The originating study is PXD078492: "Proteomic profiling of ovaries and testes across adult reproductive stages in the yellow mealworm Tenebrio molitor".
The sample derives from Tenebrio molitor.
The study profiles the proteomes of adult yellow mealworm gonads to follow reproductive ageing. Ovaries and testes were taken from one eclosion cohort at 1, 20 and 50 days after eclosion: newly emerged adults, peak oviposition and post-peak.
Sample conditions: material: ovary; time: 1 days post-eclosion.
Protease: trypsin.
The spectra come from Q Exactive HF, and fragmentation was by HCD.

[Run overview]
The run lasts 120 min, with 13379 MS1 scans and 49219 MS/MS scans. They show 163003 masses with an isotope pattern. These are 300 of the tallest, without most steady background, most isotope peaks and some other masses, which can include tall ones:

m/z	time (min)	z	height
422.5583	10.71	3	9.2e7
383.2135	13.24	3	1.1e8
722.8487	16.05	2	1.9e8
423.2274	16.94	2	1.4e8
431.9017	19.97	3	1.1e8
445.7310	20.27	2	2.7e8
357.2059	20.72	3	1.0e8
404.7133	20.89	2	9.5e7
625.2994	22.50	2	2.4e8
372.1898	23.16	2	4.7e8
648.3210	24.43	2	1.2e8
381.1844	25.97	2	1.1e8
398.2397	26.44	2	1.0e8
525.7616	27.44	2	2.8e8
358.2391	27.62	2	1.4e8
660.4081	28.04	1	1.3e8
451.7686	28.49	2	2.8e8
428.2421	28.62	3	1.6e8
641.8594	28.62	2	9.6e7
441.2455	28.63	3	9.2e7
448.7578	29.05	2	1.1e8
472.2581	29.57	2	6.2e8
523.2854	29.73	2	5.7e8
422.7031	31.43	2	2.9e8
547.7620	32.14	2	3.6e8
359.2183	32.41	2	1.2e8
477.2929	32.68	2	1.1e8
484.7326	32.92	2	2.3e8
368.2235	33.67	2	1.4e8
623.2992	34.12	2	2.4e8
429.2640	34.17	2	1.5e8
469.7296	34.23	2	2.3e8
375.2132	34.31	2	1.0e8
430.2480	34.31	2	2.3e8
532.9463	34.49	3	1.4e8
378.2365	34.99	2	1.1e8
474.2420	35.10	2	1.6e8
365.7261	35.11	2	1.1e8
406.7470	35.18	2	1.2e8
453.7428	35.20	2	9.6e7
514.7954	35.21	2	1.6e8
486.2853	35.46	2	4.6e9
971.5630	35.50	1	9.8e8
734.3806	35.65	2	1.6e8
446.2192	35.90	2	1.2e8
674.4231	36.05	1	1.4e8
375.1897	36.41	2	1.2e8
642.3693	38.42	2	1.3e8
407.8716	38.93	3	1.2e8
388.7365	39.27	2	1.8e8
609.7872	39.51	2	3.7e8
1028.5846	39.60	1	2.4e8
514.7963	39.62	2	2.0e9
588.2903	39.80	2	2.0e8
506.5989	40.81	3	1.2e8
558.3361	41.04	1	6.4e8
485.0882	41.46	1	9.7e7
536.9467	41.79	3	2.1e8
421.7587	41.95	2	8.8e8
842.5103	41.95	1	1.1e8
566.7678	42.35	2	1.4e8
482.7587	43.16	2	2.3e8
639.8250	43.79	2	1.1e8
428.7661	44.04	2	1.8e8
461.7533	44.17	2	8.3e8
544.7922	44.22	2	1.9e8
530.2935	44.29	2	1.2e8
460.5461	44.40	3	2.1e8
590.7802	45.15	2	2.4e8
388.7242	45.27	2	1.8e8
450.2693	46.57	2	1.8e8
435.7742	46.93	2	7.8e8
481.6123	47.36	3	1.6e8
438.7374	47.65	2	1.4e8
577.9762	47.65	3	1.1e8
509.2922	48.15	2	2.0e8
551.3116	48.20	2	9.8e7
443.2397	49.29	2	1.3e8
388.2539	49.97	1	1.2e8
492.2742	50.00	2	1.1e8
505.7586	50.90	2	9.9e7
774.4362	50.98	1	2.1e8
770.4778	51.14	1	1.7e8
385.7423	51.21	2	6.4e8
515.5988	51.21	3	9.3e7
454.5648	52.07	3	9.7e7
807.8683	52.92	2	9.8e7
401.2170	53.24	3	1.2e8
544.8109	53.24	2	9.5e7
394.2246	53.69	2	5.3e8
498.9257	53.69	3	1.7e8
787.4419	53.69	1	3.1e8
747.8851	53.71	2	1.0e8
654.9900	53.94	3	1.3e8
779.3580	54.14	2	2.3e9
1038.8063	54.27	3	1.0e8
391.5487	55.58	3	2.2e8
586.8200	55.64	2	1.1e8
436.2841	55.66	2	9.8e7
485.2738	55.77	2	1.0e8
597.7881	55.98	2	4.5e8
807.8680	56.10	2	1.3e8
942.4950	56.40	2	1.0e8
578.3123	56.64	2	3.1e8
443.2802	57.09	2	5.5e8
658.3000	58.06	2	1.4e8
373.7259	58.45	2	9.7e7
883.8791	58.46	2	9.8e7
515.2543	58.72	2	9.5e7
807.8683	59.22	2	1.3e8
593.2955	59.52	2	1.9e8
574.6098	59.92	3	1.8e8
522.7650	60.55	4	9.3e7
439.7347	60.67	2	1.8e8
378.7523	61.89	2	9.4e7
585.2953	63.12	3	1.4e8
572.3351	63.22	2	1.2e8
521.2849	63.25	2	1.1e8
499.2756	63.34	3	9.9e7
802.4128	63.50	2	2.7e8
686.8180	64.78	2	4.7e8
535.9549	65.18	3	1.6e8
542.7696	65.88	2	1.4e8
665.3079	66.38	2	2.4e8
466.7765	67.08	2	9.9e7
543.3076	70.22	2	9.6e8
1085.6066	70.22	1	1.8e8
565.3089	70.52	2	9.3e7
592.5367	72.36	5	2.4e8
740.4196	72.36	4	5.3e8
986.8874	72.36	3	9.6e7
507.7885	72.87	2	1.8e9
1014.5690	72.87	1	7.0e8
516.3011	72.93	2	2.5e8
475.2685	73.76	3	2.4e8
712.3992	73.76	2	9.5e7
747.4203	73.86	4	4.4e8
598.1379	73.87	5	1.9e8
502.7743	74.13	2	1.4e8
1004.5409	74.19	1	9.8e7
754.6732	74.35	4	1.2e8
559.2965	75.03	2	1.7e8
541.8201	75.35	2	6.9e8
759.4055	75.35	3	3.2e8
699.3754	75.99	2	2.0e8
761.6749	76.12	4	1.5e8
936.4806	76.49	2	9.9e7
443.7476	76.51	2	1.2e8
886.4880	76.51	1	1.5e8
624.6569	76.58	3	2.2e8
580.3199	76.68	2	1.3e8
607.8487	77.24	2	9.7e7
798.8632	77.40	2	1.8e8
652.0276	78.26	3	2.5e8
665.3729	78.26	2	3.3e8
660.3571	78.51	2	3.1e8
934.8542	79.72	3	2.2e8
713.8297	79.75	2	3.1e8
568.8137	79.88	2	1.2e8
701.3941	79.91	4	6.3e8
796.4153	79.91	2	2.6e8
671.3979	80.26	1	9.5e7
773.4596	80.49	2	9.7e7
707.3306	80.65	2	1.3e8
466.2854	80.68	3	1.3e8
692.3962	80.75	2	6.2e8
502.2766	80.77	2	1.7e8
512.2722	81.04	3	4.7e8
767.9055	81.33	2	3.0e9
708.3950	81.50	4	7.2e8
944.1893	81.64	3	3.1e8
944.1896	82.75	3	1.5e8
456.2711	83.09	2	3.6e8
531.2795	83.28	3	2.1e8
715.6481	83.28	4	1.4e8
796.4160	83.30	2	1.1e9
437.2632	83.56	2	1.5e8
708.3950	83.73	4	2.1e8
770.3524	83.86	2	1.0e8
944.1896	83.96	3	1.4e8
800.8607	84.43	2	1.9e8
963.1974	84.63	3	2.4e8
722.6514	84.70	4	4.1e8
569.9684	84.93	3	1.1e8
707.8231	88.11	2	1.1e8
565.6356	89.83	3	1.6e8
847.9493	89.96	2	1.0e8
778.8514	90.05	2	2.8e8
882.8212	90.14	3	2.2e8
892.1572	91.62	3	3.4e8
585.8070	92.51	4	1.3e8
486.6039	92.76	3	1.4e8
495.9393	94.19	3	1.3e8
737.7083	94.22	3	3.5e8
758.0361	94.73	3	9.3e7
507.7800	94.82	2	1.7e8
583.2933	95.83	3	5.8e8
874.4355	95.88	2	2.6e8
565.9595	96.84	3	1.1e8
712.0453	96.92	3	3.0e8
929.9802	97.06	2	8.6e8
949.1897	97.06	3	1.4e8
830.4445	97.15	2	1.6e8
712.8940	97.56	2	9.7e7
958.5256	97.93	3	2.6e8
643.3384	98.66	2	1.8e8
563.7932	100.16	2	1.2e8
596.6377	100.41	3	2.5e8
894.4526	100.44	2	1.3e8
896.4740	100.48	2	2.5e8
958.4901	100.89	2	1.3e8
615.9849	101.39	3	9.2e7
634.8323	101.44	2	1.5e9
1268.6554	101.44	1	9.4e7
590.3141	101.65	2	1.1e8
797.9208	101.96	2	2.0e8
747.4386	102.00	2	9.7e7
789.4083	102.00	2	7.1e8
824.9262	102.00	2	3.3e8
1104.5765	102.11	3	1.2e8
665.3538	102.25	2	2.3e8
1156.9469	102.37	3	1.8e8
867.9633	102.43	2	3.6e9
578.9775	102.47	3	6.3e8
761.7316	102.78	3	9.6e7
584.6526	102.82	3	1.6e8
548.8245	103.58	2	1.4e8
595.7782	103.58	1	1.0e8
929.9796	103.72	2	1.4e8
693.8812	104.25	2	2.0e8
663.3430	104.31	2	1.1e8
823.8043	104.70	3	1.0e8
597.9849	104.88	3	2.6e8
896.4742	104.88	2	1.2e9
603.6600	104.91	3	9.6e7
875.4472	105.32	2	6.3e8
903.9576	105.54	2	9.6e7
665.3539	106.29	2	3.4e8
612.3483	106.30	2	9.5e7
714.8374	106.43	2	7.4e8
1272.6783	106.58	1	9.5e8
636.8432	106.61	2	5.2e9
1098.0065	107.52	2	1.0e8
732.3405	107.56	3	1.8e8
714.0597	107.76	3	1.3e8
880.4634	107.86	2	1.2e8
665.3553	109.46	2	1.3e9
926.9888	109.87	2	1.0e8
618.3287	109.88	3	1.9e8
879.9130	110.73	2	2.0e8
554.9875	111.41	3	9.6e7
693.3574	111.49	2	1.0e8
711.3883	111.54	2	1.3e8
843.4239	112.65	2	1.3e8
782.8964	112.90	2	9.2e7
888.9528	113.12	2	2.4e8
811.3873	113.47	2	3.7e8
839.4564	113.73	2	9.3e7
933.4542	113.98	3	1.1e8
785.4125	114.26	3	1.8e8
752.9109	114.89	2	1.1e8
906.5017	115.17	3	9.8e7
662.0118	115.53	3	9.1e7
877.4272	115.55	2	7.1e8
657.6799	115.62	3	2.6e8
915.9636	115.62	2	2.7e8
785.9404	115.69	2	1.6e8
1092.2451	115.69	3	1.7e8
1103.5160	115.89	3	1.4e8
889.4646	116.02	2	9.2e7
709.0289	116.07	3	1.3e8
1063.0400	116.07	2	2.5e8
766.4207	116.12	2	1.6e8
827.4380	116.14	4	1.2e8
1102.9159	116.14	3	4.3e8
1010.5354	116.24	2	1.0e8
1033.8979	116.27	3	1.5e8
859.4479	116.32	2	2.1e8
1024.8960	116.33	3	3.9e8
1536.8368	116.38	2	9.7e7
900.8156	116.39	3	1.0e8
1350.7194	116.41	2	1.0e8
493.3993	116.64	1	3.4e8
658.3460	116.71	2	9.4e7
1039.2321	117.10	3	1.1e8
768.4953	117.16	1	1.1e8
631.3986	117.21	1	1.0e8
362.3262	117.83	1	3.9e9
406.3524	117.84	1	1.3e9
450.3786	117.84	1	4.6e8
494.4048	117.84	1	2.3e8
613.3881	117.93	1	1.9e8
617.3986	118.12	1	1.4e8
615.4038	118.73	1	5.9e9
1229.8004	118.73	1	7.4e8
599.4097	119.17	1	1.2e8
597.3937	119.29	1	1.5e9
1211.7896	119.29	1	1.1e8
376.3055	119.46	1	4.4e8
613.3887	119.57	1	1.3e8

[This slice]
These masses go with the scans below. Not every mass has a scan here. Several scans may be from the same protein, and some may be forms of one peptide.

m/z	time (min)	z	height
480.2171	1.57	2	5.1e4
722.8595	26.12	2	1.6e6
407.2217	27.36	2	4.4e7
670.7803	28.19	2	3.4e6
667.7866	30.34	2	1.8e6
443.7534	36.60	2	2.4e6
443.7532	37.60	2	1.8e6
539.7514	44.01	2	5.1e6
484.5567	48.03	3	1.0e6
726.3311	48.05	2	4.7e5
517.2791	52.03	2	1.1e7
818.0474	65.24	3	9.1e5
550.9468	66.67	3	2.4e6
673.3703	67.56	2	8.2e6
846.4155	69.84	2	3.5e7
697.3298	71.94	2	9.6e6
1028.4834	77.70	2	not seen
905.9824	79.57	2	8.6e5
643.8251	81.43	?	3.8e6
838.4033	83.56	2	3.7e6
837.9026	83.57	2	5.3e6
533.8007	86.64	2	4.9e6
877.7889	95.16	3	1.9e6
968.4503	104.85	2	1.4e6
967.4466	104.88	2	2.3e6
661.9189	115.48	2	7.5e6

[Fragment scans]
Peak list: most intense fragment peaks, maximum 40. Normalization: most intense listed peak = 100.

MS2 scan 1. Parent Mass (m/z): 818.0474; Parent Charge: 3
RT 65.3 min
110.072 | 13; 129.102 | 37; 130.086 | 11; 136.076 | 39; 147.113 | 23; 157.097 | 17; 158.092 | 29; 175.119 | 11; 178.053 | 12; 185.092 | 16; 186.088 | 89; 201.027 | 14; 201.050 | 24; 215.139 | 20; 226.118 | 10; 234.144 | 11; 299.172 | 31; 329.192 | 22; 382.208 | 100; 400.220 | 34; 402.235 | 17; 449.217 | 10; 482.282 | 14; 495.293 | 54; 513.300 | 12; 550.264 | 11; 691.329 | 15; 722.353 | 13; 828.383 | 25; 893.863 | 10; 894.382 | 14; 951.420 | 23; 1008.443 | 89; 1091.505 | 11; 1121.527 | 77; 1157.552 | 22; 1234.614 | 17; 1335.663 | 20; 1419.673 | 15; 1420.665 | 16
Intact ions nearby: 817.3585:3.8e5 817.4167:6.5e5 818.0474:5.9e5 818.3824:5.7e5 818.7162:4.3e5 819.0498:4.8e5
Ion assignments:
147.113,y(1)+
234.144,y(2)+
402.235,y(4)+
691.329,y(7)+
828.383,y(8)+
1157.552,y(11)+
1419.673,y(13)+
185.092,b(2)+
129.102,y(1)-H2O+
130.086,y(1)-NH3+
157.097,a(2)+
110.072,Imm-H
136.076,Imm-Y
1420.665,y(13)+ isotope
Best match: SPQGYTDNGIYVTEVHDSSPASK, probability 0.90

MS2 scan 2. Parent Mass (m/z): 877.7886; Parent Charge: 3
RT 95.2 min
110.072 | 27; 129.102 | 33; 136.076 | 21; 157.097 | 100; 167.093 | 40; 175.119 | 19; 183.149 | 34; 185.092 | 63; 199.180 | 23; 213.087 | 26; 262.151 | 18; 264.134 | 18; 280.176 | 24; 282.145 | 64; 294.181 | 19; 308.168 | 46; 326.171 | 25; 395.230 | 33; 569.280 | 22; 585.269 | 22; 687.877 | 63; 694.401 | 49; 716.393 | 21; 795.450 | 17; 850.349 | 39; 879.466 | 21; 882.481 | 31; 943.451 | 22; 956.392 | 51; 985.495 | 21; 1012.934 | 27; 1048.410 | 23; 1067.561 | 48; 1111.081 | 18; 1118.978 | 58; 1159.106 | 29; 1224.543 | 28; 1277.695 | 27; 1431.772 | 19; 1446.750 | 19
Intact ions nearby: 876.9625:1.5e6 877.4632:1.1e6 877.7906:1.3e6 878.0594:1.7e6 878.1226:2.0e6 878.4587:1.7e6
Ion assignments:
175.119,y(1)+
262.151,y(2)+
694.401,y(6)+
795.450,y(7)+
882.481,y(8)+
1067.561,y(10)+
1277.695,y(12)+
687.877,y(13)++
1431.772,y(14)+
716.393,y(14)++
1159.106,y(22)++
585.269,internal-PPQFD
110.072,Imm-H
Best match: LSNPPQFDSTIGPPLGQSTPVHVSR, probability 0.90

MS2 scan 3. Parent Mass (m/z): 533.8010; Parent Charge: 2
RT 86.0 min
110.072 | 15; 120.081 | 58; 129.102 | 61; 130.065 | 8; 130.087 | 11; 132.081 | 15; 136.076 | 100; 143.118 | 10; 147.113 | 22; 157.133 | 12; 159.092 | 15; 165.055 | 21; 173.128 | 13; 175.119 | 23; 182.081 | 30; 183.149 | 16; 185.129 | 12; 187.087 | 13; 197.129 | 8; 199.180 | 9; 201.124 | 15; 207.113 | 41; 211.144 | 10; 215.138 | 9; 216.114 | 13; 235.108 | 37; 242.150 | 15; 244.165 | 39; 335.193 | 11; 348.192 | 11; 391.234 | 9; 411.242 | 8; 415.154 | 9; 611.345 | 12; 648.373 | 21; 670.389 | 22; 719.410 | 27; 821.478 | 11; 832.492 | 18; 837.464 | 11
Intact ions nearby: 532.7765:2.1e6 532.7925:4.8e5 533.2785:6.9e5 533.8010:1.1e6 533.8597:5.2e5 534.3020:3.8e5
Ion assignments:
147.113,y(1)+
244.165,y(2)+
391.234,y(3)+
648.373,y(6)+
719.410,y(7)+
832.492,y(8)+
235.108,b(2)+
348.192,b(3)+
129.102,y(1)-H2O+
130.087,y(1)-NH3+
207.113,a(2)+
157.133,internal-AI-CO
185.129,internal-AI
242.150,internal-ALG
120.081,Imm-F
136.076,Imm-Y
Best match: YAIALGSFPK, probability 0.99

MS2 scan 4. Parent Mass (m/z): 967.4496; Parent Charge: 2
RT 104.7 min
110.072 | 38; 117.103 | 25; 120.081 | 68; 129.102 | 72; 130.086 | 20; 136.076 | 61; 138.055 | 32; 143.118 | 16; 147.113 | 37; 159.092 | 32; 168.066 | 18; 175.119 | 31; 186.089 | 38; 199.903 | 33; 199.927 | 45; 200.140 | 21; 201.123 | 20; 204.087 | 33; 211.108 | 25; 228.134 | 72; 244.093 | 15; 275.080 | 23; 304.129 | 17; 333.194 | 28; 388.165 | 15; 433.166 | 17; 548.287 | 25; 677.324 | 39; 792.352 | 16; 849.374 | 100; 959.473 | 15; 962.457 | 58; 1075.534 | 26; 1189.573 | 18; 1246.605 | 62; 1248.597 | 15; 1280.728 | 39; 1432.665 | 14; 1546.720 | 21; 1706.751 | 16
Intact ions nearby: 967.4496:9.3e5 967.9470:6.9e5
Ion assignments:
147.113,y(1)+
333.194,y(2)+
548.287,y(5)+
677.324,y(6)+
792.352,y(7)+
849.374,y(8)+
962.457,y(9)+
1075.534,y(10)+
1189.573,y(11)+
1246.605,y(12)+
1432.665,y(13)+
1546.720,y(15)+
1706.751,y(16)+
228.134,b(2)+
388.165,b(3)+
129.102,y(1)-H2O+
130.086,y(1)-NH3+
211.108,b(2)-NH3+
200.140,a(2)+
275.080,internal-C[Carbamidomethyl]GG
159.092,Imm-W
Best match: VQC[Carbamidomethyl]GGWGNLLGDEGSAWK, probability 0.99

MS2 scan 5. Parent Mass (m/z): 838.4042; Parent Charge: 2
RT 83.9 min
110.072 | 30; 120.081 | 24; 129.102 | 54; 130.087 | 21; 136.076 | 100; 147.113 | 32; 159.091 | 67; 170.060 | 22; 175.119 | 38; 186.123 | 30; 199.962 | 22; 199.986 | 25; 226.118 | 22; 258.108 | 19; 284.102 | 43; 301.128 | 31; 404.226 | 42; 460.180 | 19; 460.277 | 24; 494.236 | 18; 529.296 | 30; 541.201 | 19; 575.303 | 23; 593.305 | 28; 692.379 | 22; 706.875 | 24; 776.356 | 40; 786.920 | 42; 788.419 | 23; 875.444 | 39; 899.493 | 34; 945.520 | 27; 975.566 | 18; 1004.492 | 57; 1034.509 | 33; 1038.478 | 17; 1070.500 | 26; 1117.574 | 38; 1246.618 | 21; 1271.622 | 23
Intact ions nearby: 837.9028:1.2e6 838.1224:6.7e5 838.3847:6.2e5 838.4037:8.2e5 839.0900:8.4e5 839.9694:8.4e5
Ion assignments:
147.113,y(1)+
460.277,y(4)+
575.303,y(5)+
788.419,y(7)+
875.444,y(8)+
1004.492,y(9)+
1117.574,y(10)+
1246.618,y(11)+
301.128,b(2)+
129.102,y(1)-H2O+
130.087,y(1)-NH3+
494.236,y(9)-NH3++
284.102,b(2)-NH3+
541.201,b(4)-NH3+
159.091,Imm-W
Best match: WNQEIESNVDALEK at M+1, probability 0.99

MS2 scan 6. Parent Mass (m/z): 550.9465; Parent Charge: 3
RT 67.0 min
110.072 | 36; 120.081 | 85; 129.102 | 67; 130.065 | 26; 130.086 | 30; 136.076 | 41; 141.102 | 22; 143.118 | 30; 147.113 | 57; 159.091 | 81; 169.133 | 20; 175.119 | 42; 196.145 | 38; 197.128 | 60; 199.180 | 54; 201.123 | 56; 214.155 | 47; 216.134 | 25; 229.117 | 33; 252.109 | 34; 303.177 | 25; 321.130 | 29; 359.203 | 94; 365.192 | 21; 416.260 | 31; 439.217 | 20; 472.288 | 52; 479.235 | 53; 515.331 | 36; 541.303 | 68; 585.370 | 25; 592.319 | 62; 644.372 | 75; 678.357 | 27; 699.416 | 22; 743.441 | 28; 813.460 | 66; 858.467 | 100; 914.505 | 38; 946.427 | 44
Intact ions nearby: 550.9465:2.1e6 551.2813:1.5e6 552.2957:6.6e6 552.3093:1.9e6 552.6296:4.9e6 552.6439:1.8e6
Ion assignments: -
Best match: no peptide assigned

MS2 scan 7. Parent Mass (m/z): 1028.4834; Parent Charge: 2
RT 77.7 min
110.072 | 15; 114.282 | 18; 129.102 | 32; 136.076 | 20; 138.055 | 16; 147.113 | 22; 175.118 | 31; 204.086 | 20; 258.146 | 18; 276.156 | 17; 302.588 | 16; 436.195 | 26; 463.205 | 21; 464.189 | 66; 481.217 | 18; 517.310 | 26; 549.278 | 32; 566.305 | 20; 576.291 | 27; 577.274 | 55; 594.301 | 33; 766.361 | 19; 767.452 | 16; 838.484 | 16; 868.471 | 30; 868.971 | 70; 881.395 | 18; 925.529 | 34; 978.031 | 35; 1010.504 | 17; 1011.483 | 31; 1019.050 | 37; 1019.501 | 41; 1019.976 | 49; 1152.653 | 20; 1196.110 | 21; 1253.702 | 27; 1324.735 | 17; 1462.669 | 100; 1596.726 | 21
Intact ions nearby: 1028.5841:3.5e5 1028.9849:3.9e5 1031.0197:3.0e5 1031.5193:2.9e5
Ion assignments:
147.113,y(1)+
276.156,y(2)+
766.361,y(6)+
881.395,y(7)+
1462.669,y(12)+
481.217,b(4)+
594.301,b(5)+
129.102,y(1)-H2O+
258.146,y(2)-H2O+
463.205,b(4)-H2O+
464.189,b(4)-NH3+
576.291,b(5)-H2O+
577.274,b(5)-NH3+
566.305,a(5)+
1019.976,precursor-NH3++
110.072,Imm-H
Best match: QQSHLPQDIQDDDFLEK, probability 0.90

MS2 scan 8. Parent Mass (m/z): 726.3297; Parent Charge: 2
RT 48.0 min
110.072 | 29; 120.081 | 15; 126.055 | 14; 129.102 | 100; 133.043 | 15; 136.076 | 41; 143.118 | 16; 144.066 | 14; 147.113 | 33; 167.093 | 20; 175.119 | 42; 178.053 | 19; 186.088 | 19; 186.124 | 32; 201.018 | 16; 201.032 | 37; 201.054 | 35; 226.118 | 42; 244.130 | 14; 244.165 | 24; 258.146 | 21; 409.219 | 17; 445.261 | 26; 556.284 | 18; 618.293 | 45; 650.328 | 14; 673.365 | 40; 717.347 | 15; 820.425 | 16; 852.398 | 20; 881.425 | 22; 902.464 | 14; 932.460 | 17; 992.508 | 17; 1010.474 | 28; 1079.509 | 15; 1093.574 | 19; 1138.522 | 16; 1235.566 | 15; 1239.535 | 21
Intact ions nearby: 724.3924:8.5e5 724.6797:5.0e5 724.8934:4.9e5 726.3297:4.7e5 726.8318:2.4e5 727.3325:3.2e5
Ion assignments:
175.119,y(1)+
556.284,y(4)+
881.425,y(7)+
1010.474,y(8)+
1138.522,y(9)+
1235.566,y(10)+
618.293,y(10)++
110.072,Imm-H
120.081,Imm-F
Best match: DTPQESTHSFFR, probability 0.90

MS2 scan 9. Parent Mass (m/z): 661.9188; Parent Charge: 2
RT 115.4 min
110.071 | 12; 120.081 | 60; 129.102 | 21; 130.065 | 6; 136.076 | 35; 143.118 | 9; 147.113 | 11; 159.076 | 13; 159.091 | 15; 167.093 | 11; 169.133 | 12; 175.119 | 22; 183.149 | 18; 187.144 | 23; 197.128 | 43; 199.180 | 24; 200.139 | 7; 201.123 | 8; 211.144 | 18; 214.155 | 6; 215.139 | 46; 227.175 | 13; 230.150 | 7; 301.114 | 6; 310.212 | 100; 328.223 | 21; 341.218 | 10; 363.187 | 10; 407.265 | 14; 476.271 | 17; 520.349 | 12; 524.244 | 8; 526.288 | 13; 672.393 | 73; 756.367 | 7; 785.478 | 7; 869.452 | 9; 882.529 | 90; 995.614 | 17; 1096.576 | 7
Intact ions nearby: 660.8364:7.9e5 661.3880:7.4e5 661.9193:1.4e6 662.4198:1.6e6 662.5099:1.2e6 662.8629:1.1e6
Ion assignments:
147.113,y(1)+
363.187,y(3)+
476.271,y(4)+
672.393,y(6)+
785.478,y(7)+
882.529,y(8)+
995.614,y(9)+
215.139,b(2)+
328.223,b(3)+
129.102,y(1)-H2O+
197.128,b(2)-H2O+
310.212,b(3)-H2O+
520.349,b(5)-H2O+
187.144,a(2)+
183.149,internal-LP-CO
211.144,internal-LP
407.265,internal-PLPV
526.288,internal-PVLTD
Best match: LTILPLPVLTDK, probability 0.99
Looks chimeric with: IINILAEAFYR, 2+, precursor 661.88. Ions: y(1)+ 175.119, b(2)+ 227.175, b(3)+ 341.218, y(6)+ 756.367, y(7)+ 869.452, y(9)+ 1096.576

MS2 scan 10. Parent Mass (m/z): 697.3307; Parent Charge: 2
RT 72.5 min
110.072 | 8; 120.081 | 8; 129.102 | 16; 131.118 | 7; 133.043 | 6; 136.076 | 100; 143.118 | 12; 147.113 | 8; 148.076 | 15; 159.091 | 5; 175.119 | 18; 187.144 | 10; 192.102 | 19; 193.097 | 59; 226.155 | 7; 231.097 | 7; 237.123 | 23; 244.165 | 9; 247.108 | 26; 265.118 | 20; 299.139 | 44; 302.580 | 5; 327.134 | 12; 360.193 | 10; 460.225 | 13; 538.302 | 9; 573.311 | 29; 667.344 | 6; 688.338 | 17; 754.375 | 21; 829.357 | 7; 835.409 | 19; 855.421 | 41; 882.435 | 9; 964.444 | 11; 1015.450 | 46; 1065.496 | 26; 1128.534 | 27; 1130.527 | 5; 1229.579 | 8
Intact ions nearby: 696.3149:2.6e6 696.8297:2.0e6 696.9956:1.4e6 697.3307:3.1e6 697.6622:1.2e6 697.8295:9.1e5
Ion assignments:
175.119,y(1)+
538.302,y(4)+
667.344,y(5)+
754.375,y(6)+
855.421,y(7)+
1015.450,y(8)+
1128.534,y(9)+
1229.579,y(10)+
265.118,b(2)+
247.108,b(2)-H2O+
360.193,b(3)-H2O+
237.123,a(2)+
133.043,Imm-C(cam)
136.076,Imm-Y
Best match: YTLC[Carbamidomethyl]TSEYSLR at M+1, probability 0.99

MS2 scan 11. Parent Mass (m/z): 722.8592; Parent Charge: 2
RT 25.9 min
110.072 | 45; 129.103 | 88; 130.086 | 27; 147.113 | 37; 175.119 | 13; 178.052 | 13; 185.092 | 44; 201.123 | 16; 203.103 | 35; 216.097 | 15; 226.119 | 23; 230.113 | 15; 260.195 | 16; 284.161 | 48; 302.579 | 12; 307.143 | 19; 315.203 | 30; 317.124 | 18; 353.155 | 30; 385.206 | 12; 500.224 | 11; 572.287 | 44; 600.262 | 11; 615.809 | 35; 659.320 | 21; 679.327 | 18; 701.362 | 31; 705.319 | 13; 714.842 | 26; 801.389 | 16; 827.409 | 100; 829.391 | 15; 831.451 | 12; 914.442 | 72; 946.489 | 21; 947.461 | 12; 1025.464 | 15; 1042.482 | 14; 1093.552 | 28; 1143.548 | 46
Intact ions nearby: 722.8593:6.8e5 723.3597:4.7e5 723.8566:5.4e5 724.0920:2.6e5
Ion assignments:
147.113,y(1)+
315.203,y(3)+
572.287,y(5)+
659.320,y(6)+
827.409,y(8)+
914.442,y(9)+
1143.548,y(11)+
203.103,b(2)+
129.103,y(1)-H2O+
130.086,y(1)-NH3+
201.123,y(2)-NH3+
1025.464,y(10)-NH3+
185.092,b(2)-H2O+
284.161,b(3)-H2O+
385.206,b(4)-H2O+
230.113,internal-TQ
Best match: TTVTQSPASPC[Carbamidomethyl]PAK, probability 0.99
Looks chimeric with: TNHFDNVDDKIK, 2+, precursor 723.36. Ions: b(2)+ 216.097, y(2)+ 260.195, b(3)+ 353.155, b(4)+ 500.224, y(8)+ 946.489, y(9)+ 1093.552

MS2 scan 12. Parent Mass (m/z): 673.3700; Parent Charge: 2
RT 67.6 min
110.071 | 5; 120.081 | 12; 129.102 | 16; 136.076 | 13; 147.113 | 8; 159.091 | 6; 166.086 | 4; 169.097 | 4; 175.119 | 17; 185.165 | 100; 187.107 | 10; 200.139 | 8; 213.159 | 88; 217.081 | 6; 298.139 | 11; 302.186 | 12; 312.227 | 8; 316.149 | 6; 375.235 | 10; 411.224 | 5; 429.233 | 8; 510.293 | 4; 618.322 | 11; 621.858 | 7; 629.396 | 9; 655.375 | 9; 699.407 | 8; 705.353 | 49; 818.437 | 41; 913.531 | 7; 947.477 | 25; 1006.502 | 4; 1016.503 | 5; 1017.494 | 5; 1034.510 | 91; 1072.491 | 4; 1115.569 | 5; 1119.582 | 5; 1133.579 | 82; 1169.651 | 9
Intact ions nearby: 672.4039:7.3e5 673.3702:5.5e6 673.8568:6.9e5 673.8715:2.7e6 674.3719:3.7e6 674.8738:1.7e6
Ion assignments:
175.119,y(1)+
375.235,y(3)+
618.322,y(5)+
705.353,y(6)+
818.437,y(7)+
947.477,y(8)+
1034.510,y(9)+
1133.579,y(10)+
213.159,b(2)+
312.227,b(3)+
1016.503,y(9)-H2O+
1115.569,y(10)-H2O+
510.293,b(5)-H2O+
185.165,a(2)+
169.097,internal-VS-H2O
187.107,internal-VS
217.081,internal-SE
298.139,internal-VSE-H2O
316.149,internal-VSE
429.233,internal-IVSE
Best match: VIVSEISNESLR, probability 0.99

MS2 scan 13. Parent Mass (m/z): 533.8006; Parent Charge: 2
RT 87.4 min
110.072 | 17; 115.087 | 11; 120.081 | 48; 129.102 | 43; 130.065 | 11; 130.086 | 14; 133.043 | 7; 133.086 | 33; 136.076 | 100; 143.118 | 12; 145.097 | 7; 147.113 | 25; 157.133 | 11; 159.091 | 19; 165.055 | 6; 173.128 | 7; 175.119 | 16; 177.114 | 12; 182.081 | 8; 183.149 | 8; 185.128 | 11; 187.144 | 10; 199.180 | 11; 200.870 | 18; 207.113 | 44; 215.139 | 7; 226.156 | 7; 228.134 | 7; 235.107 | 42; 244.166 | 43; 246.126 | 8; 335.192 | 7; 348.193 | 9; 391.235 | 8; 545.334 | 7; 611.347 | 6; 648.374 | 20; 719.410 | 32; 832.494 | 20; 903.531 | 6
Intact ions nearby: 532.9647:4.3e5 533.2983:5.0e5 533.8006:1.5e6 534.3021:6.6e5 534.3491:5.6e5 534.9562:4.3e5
Same precursor as scan 3. Shared peaks include scan 3's b(2)+, b(3)+, y(1)+, y(2)+, y(3)+, y(6)+, y(7)+ and y(8)+.
Ion assignments:
147.113,y(1)+
244.166,y(2)+
391.235,y(3)+
648.374,y(6)+
719.410,y(7)+
832.494,y(8)+
903.531,y(9)+
235.107,b(2)+
348.193,b(3)+
129.102,y(1)-H2O+
130.086,y(1)-NH3+
226.156,y(2)-H2O+
207.113,a(2)+
157.133,internal-AI-CO
185.128,internal-AI
120.081,Imm-F
136.076,Imm-Y
Best match: YAIALGSFPK, probability 0.99

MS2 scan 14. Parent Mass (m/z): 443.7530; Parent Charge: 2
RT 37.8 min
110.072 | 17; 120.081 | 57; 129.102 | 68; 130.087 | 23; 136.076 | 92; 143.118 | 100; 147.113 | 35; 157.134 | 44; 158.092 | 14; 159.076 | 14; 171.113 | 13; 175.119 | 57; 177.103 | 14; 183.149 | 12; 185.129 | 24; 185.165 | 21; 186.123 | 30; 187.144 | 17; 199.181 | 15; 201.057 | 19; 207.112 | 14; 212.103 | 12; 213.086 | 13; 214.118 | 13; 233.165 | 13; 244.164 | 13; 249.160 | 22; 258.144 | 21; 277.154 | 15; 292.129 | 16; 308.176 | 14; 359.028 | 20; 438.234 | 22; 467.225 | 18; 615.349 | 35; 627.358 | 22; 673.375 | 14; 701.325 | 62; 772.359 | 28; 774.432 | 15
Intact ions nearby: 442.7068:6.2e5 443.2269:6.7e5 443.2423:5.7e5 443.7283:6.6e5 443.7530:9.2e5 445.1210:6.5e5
Ion assignments:
175.119,y(1)+
615.349,y(5)+
308.176,y(5)++
159.076,b(2)+
158.092,y(1)-NH3+
244.164,a(3)+
Best match: SALPIETR, probability 0.45

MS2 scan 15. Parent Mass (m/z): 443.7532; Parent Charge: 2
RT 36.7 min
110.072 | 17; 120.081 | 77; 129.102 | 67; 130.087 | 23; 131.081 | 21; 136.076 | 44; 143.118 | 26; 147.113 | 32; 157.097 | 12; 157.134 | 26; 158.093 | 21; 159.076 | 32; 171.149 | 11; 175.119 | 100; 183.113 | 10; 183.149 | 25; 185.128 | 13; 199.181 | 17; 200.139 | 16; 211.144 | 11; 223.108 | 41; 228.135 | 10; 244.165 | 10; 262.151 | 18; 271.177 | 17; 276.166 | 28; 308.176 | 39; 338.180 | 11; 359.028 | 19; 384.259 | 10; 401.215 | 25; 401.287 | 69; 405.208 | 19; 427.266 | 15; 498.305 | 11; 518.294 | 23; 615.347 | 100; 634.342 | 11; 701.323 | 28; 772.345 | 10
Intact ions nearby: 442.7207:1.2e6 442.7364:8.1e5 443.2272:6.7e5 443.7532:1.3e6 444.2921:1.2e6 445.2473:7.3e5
Ion assignments:
175.119,y(1)+
276.166,y(2)+
405.208,y(3)+
518.294,y(4)+
615.347,y(5)+
308.176,y(5)++
159.076,b(2)+
158.093,y(1)-NH3+
131.081,a(2)+
244.165,a(3)+
Best match: SALPIETR, probability 0.95

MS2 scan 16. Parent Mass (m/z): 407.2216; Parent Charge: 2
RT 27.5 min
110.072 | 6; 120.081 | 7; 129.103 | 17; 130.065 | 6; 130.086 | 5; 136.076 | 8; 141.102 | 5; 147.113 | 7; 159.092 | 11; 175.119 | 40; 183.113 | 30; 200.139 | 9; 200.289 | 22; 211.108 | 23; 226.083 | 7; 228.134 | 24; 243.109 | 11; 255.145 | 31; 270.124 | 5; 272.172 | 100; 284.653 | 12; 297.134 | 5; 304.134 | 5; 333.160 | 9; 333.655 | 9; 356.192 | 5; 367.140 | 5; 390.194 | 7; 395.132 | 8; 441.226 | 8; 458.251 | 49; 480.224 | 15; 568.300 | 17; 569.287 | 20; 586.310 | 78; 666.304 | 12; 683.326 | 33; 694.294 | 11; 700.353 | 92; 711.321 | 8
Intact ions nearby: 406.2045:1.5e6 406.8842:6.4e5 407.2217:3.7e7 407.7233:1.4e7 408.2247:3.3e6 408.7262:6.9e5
Ion assignments: -
Best match: no reliable match

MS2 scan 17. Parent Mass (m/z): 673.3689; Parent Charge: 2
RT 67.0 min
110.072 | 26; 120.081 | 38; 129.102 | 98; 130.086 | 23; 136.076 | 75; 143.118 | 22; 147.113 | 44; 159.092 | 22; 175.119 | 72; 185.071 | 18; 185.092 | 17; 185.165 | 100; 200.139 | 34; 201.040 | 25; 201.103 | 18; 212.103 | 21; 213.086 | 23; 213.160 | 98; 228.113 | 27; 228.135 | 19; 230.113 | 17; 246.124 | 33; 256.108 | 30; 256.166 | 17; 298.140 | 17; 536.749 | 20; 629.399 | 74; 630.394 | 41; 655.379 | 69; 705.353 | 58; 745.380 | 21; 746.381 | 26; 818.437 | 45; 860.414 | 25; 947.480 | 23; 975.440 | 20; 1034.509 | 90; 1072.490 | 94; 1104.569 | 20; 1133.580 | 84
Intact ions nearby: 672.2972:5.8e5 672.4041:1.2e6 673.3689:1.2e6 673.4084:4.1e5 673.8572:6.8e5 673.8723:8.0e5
The same precursor as scan 12. The peaks in common include that scan's b(2)+, y(1)+, y(6)+, y(7)+, y(8)+, y(9)+ and y(10)+.
Ion assignments:
175.119,y(1)+
705.353,y(6)+
818.437,y(7)+
947.480,y(8)+
1034.509,y(9)+
1133.580,y(10)+
213.160,b(2)+
185.165,a(2)+
Best match: VIVSEISNESLR, probability 0.99

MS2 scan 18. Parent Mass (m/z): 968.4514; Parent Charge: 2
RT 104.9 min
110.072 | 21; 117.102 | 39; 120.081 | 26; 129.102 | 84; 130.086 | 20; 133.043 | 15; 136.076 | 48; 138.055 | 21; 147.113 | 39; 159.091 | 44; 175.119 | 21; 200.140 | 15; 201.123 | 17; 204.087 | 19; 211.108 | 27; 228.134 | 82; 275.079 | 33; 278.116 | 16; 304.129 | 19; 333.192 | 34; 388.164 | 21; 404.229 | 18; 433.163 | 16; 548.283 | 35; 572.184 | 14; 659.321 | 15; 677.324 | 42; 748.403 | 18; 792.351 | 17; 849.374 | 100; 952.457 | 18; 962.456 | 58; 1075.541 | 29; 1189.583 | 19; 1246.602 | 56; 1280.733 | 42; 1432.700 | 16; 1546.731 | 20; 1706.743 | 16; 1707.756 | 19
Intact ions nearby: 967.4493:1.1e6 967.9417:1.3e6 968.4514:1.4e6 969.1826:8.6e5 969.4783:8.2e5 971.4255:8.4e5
Ion assignments:
147.113,y(1)+
333.192,y(2)+
404.229,y(3)+
548.283,y(5)+
677.324,y(6)+
792.351,y(7)+
849.374,y(8)+
962.456,y(9)+
1075.541,y(10)+
1189.583,y(11)+
1246.602,y(12)+
1546.731,y(15)+
1706.743,y(16)+
228.134,b(2)+
388.164,b(3)+
129.102,y(1)-H2O+
130.086,y(1)-NH3+
659.321,y(6)-H2O+
211.108,b(2)-NH3+
200.140,a(2)+
275.079,internal-C[Carbamidomethyl]GG
133.043,Imm-C(cam)
159.091,Imm-W
1707.756,y(16)+ isotope
Best match: VQC[Carbamidomethyl]GGWGNLLGDEGSAWK at M+2, probability 0.99

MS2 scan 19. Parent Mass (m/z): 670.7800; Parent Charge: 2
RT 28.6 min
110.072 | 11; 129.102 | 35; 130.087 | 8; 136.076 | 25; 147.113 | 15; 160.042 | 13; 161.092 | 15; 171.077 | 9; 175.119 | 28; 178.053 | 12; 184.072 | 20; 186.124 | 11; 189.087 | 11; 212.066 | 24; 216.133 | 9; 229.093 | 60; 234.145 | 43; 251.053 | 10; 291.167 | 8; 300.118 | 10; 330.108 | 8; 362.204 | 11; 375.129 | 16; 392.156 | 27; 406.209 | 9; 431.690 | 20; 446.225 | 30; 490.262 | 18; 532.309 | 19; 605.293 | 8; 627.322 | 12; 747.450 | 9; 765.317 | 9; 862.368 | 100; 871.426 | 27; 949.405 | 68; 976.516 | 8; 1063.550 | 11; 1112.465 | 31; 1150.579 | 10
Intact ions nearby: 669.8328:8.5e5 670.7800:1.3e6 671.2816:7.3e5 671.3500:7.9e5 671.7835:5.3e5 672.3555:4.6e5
Ion assignments:
175.119,y(1)+
490.262,y(4)+
605.293,y(5)+
765.317,y(6)+
862.368,y(7)+
431.690,y(7)++
949.405,y(8)+
1112.465,y(9)+
229.093,b(2)+
392.156,b(3)+
212.066,b(2)-NH3+
375.129,b(3)-NH3+
136.076,Imm-Y
Best match: NNYSPC[Carbamidomethyl]DESVR, probability 0.99

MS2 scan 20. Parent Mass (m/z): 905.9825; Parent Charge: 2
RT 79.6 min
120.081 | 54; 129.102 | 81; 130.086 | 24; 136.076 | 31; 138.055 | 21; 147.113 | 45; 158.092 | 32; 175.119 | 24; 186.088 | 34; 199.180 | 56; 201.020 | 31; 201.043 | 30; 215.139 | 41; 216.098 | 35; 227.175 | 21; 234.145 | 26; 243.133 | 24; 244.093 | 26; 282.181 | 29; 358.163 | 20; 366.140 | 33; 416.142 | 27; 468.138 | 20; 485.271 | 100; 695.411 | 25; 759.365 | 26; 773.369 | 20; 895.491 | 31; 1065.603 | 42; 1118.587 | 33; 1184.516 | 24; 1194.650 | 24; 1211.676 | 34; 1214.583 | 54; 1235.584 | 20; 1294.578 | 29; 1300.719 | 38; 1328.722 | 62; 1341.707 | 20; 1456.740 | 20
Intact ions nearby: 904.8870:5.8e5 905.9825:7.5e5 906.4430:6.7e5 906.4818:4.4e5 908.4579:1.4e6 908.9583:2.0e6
Ion assignments:
147.113,y(1)+
895.491,y(7)+
1065.603,y(9)+
1194.650,y(10)+
1341.707,y(11)+
1456.740,y(12)+
227.175,b(2)+
129.102,y(1)-H2O+
130.086,y(1)-NH3+
199.180,a(2)+
485.271,internal-EQVK
120.081,Imm-F
136.076,Imm-Y
Best match: IIQDFEGLTYEQVKK, probability 0.99

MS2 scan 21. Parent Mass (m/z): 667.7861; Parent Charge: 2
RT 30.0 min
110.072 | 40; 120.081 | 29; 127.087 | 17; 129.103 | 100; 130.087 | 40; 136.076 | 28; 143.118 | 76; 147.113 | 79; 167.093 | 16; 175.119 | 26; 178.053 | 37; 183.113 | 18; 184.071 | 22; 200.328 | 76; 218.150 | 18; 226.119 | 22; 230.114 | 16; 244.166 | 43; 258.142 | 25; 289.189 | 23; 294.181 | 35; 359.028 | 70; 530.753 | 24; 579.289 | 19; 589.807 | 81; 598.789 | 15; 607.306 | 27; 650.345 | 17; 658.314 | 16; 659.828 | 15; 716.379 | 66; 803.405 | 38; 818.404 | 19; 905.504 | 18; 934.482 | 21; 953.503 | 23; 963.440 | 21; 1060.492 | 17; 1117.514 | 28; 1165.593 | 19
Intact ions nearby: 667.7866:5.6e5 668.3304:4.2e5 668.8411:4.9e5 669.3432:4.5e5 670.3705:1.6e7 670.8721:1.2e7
Ion assignments:
147.113,y(1)+
218.150,y(2)+
289.189,y(3)+
716.379,y(7)+
803.405,y(8)+
963.440,y(9)+
1060.492,y(10)+
530.753,y(10)++
1117.514,y(11)+
129.103,y(1)-H2O+
130.087,y(1)-NH3+
Best match: GC[Carbamidomethyl]GPC[Carbamidomethyl]SPC[Carbamidomethyl]GIAAK, probability 0.99

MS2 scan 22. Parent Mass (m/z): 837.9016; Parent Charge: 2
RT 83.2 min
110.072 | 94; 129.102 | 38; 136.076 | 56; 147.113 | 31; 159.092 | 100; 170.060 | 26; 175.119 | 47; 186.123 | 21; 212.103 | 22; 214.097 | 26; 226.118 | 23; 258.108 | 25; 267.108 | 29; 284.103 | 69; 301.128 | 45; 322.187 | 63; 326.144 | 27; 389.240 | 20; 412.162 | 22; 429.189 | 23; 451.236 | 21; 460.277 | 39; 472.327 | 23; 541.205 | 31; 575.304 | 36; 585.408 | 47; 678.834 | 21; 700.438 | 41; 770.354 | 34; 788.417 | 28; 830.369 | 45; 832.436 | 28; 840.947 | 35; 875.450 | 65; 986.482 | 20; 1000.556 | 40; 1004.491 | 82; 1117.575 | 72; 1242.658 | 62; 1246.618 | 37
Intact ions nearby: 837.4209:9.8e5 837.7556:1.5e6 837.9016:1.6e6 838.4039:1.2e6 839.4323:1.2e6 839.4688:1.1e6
Ion assignments:
147.113,y(1)+
389.240,y(3)+
460.277,y(4)+
575.304,y(5)+
788.417,y(7)+
875.450,y(8)+
1004.491,y(9)+
1117.575,y(10)+
1246.618,y(11)+
301.128,b(2)+
429.189,b(3)+
129.102,y(1)-H2O+
986.482,y(9)-H2O+
678.834,y(12)-H2O++
284.103,b(2)-NH3+
412.162,b(3)-NH3+
541.205,b(4)-NH3+
258.108,internal-QE
159.092,Imm-W
Best match: WNQEIESNVDALEK, probability 0.99

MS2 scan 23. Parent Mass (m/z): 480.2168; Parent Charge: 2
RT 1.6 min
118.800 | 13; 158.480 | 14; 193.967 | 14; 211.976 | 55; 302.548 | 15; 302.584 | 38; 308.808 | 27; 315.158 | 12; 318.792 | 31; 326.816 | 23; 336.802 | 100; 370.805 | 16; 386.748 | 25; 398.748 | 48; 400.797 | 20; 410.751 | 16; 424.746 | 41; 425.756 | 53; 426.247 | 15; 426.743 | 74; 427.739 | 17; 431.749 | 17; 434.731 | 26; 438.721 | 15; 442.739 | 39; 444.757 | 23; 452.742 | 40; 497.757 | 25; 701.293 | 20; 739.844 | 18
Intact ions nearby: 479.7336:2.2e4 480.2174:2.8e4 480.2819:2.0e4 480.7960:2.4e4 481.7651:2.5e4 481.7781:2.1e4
Ion assignments: -
Best match: unidentified

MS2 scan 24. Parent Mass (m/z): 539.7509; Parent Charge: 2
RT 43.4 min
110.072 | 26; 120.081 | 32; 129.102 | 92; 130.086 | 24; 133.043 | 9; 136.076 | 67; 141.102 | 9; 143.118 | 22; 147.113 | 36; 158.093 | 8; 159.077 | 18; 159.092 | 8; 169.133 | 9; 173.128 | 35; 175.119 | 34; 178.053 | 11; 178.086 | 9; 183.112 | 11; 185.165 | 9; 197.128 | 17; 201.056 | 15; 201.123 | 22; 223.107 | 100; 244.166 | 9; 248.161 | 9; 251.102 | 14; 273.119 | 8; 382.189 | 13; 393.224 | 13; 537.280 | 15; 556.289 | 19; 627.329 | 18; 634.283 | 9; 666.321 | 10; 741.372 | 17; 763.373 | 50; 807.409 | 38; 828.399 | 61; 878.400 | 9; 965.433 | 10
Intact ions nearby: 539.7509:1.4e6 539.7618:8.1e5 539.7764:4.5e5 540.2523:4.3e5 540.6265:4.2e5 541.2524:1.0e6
Ion assignments:
175.119,y(1)+
393.224,y(3)+
556.289,y(4)+
627.329,y(5)+
741.372,y(6)+
828.399,y(7)+
251.102,b(2)+
158.093,y(1)-NH3+
223.107,a(2)+
273.119,internal-SNA
120.081,Imm-F
136.076,Imm-Y
Best match: SYSNAYFAR, probability 0.99

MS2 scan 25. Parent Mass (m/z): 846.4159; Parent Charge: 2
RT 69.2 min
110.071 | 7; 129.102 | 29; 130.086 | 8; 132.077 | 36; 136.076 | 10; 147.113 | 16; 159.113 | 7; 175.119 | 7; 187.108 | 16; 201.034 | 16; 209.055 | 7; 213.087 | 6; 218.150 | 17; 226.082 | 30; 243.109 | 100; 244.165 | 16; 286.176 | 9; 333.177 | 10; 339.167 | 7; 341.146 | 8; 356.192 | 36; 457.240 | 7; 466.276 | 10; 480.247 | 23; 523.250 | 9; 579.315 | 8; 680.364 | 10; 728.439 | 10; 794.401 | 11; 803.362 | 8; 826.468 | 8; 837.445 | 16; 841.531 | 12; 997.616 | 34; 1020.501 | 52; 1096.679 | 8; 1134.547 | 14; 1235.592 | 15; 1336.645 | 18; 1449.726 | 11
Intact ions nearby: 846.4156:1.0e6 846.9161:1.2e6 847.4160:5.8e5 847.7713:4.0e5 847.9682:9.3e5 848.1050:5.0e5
Ion assignments:
147.113,y(1)+
1336.645,y(12)+
1449.726,y(13)+
243.109,b(2)+
356.192,b(3)+
129.102,y(1)-H2O+
130.086,y(1)-NH3+
1020.501,y(9)-NH3+
1134.547,y(10)-H2O+
226.082,b(2)-NH3+
339.167,b(3)-NH3+
523.250,b(5)-NH3+
159.113,internal-SV-CO
187.108,internal-SV
136.076,Imm-Y
Best match: QNLPSDYGGE[Carbamidomethyl]LQSVK, probability 0.20; QNLPSD[Carbamidomethyl]YGGELQSVK, probability 0.15
The site of the modification is ambiguous.

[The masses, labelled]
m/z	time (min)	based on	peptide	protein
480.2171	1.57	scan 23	unlabelled	-
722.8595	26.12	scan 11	TTVTQSPASPC[Carbamidomethyl]PAK	Uncharacterized protein (A0A8J6HB90)
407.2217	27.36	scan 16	unlabelled	-
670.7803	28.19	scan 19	NNYSPC[Carbamidomethyl]DESVR	CRAL-TRIO domain-containing protein (A0A8J6GYJ0)
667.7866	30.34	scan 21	GC[Carbamidomethyl]GPC[Carbamidomethyl]SPC[Carbamidomethyl]GIAAK	Uncharacterized protein (A0A8J6HB90)
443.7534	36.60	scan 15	SALPIETR	CRAL-TRIO domain-containing protein (A0A8J6GYJ0)
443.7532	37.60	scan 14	SALPIETR (only a guess)	CRAL-TRIO domain-containing protein (A0A8J6GYJ0), if the peptide is right
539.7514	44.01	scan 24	SYSNAYFAR	CRAL-TRIO domain-containing protein (A0A8J6GYJ0)
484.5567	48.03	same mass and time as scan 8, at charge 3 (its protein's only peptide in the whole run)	DTPQESTHSFFR	Uncharacterized protein (A0A8J6LJE7) (rests on one peptide)
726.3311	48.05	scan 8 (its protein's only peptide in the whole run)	DTPQESTHSFFR	Uncharacterized protein (A0A8J6LJE7) (rests on one peptide)
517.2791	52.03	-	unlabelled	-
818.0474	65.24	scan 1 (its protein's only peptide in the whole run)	SPQGYTDNGIYVTEVHDSSPASK	GPI ethanolamine phosphate transferase 1 (A0A8J6HM52) (rests on one peptide)
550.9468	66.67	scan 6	unlabelled	-
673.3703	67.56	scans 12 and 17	VIVSEISNESLR	CRAL-TRIO domain-containing protein (A0A8J6GYJ0)
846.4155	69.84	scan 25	QNLPSDYGGE[Carbamidomethyl]LQSVK (only a guess)	CRAL-TRIO domain-containing protein (A0A8J6GYJ0), if the peptide is right
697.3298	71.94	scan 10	YTLC[Carbamidomethyl]TSEYSLR at M+1	CRAL-TRIO domain-containing protein (A0A8J6GYJ0)
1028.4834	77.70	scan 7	QQSHLPQDIQDDDFLEK	CRAL-TRIO domain-containing protein (A0A8J6GYJ0)
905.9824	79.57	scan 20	IIQDFEGLTYEQVKK	CRAL-TRIO domain-containing protein (A0A8J6GYJ0)
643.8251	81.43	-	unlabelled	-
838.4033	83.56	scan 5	WNQEIESNVDALEK at M+1	CRAL-TRIO domain-containing protein (A0A8J6GYJ0)
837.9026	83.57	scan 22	WNQEIESNVDALEK	CRAL-TRIO domain-containing protein (A0A8J6GYJ0)
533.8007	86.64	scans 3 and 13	YAIALGSFPK	CRAL-TRIO domain-containing protein (A0A8J6GYJ0)
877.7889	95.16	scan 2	LSNPPQFDSTIGPPLGQSTPVHVSR	Uncharacterized protein (A0A8J6HB90)
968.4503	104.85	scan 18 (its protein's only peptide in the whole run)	VQC[Carbamidomethyl]GGWGNLLGDEGSAWK at M+2	N-acetyl-D-glucosamine kinase (A0A8J6H8I2) (rests on one peptide)
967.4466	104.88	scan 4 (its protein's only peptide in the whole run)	VQC[Carbamidomethyl]GGWGNLLGDEGSAWK	N-acetyl-D-glucosamine kinase (A0A8J6H8I2) (rests on one peptide)
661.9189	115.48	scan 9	LTILPLPVLTDK	CRAL-TRIO domain-containing protein (A0A8J6GYJ0)

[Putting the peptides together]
- Scans 2, 11 and 21: 3 peptides of Uncharacterized protein (GEV33_011458, A0A8J6HB90). These scans cover residues 214-226, 292-316 and 320-333 of its 427 residues.
- Scans 3, 5, 7, 9, 10, 12, 13, 15, 17, 19, 20, 22 and 24: 10 peptides of CRAL-TRIO domain-containing protein (GEV33_014313, A0A8J6GYJ0). These scans cover residues 752-762, 789-805, 840-859, 885-895, 904-937 and 991-1016 of its 2544 residues. Scans 14 and 25 may belong here too.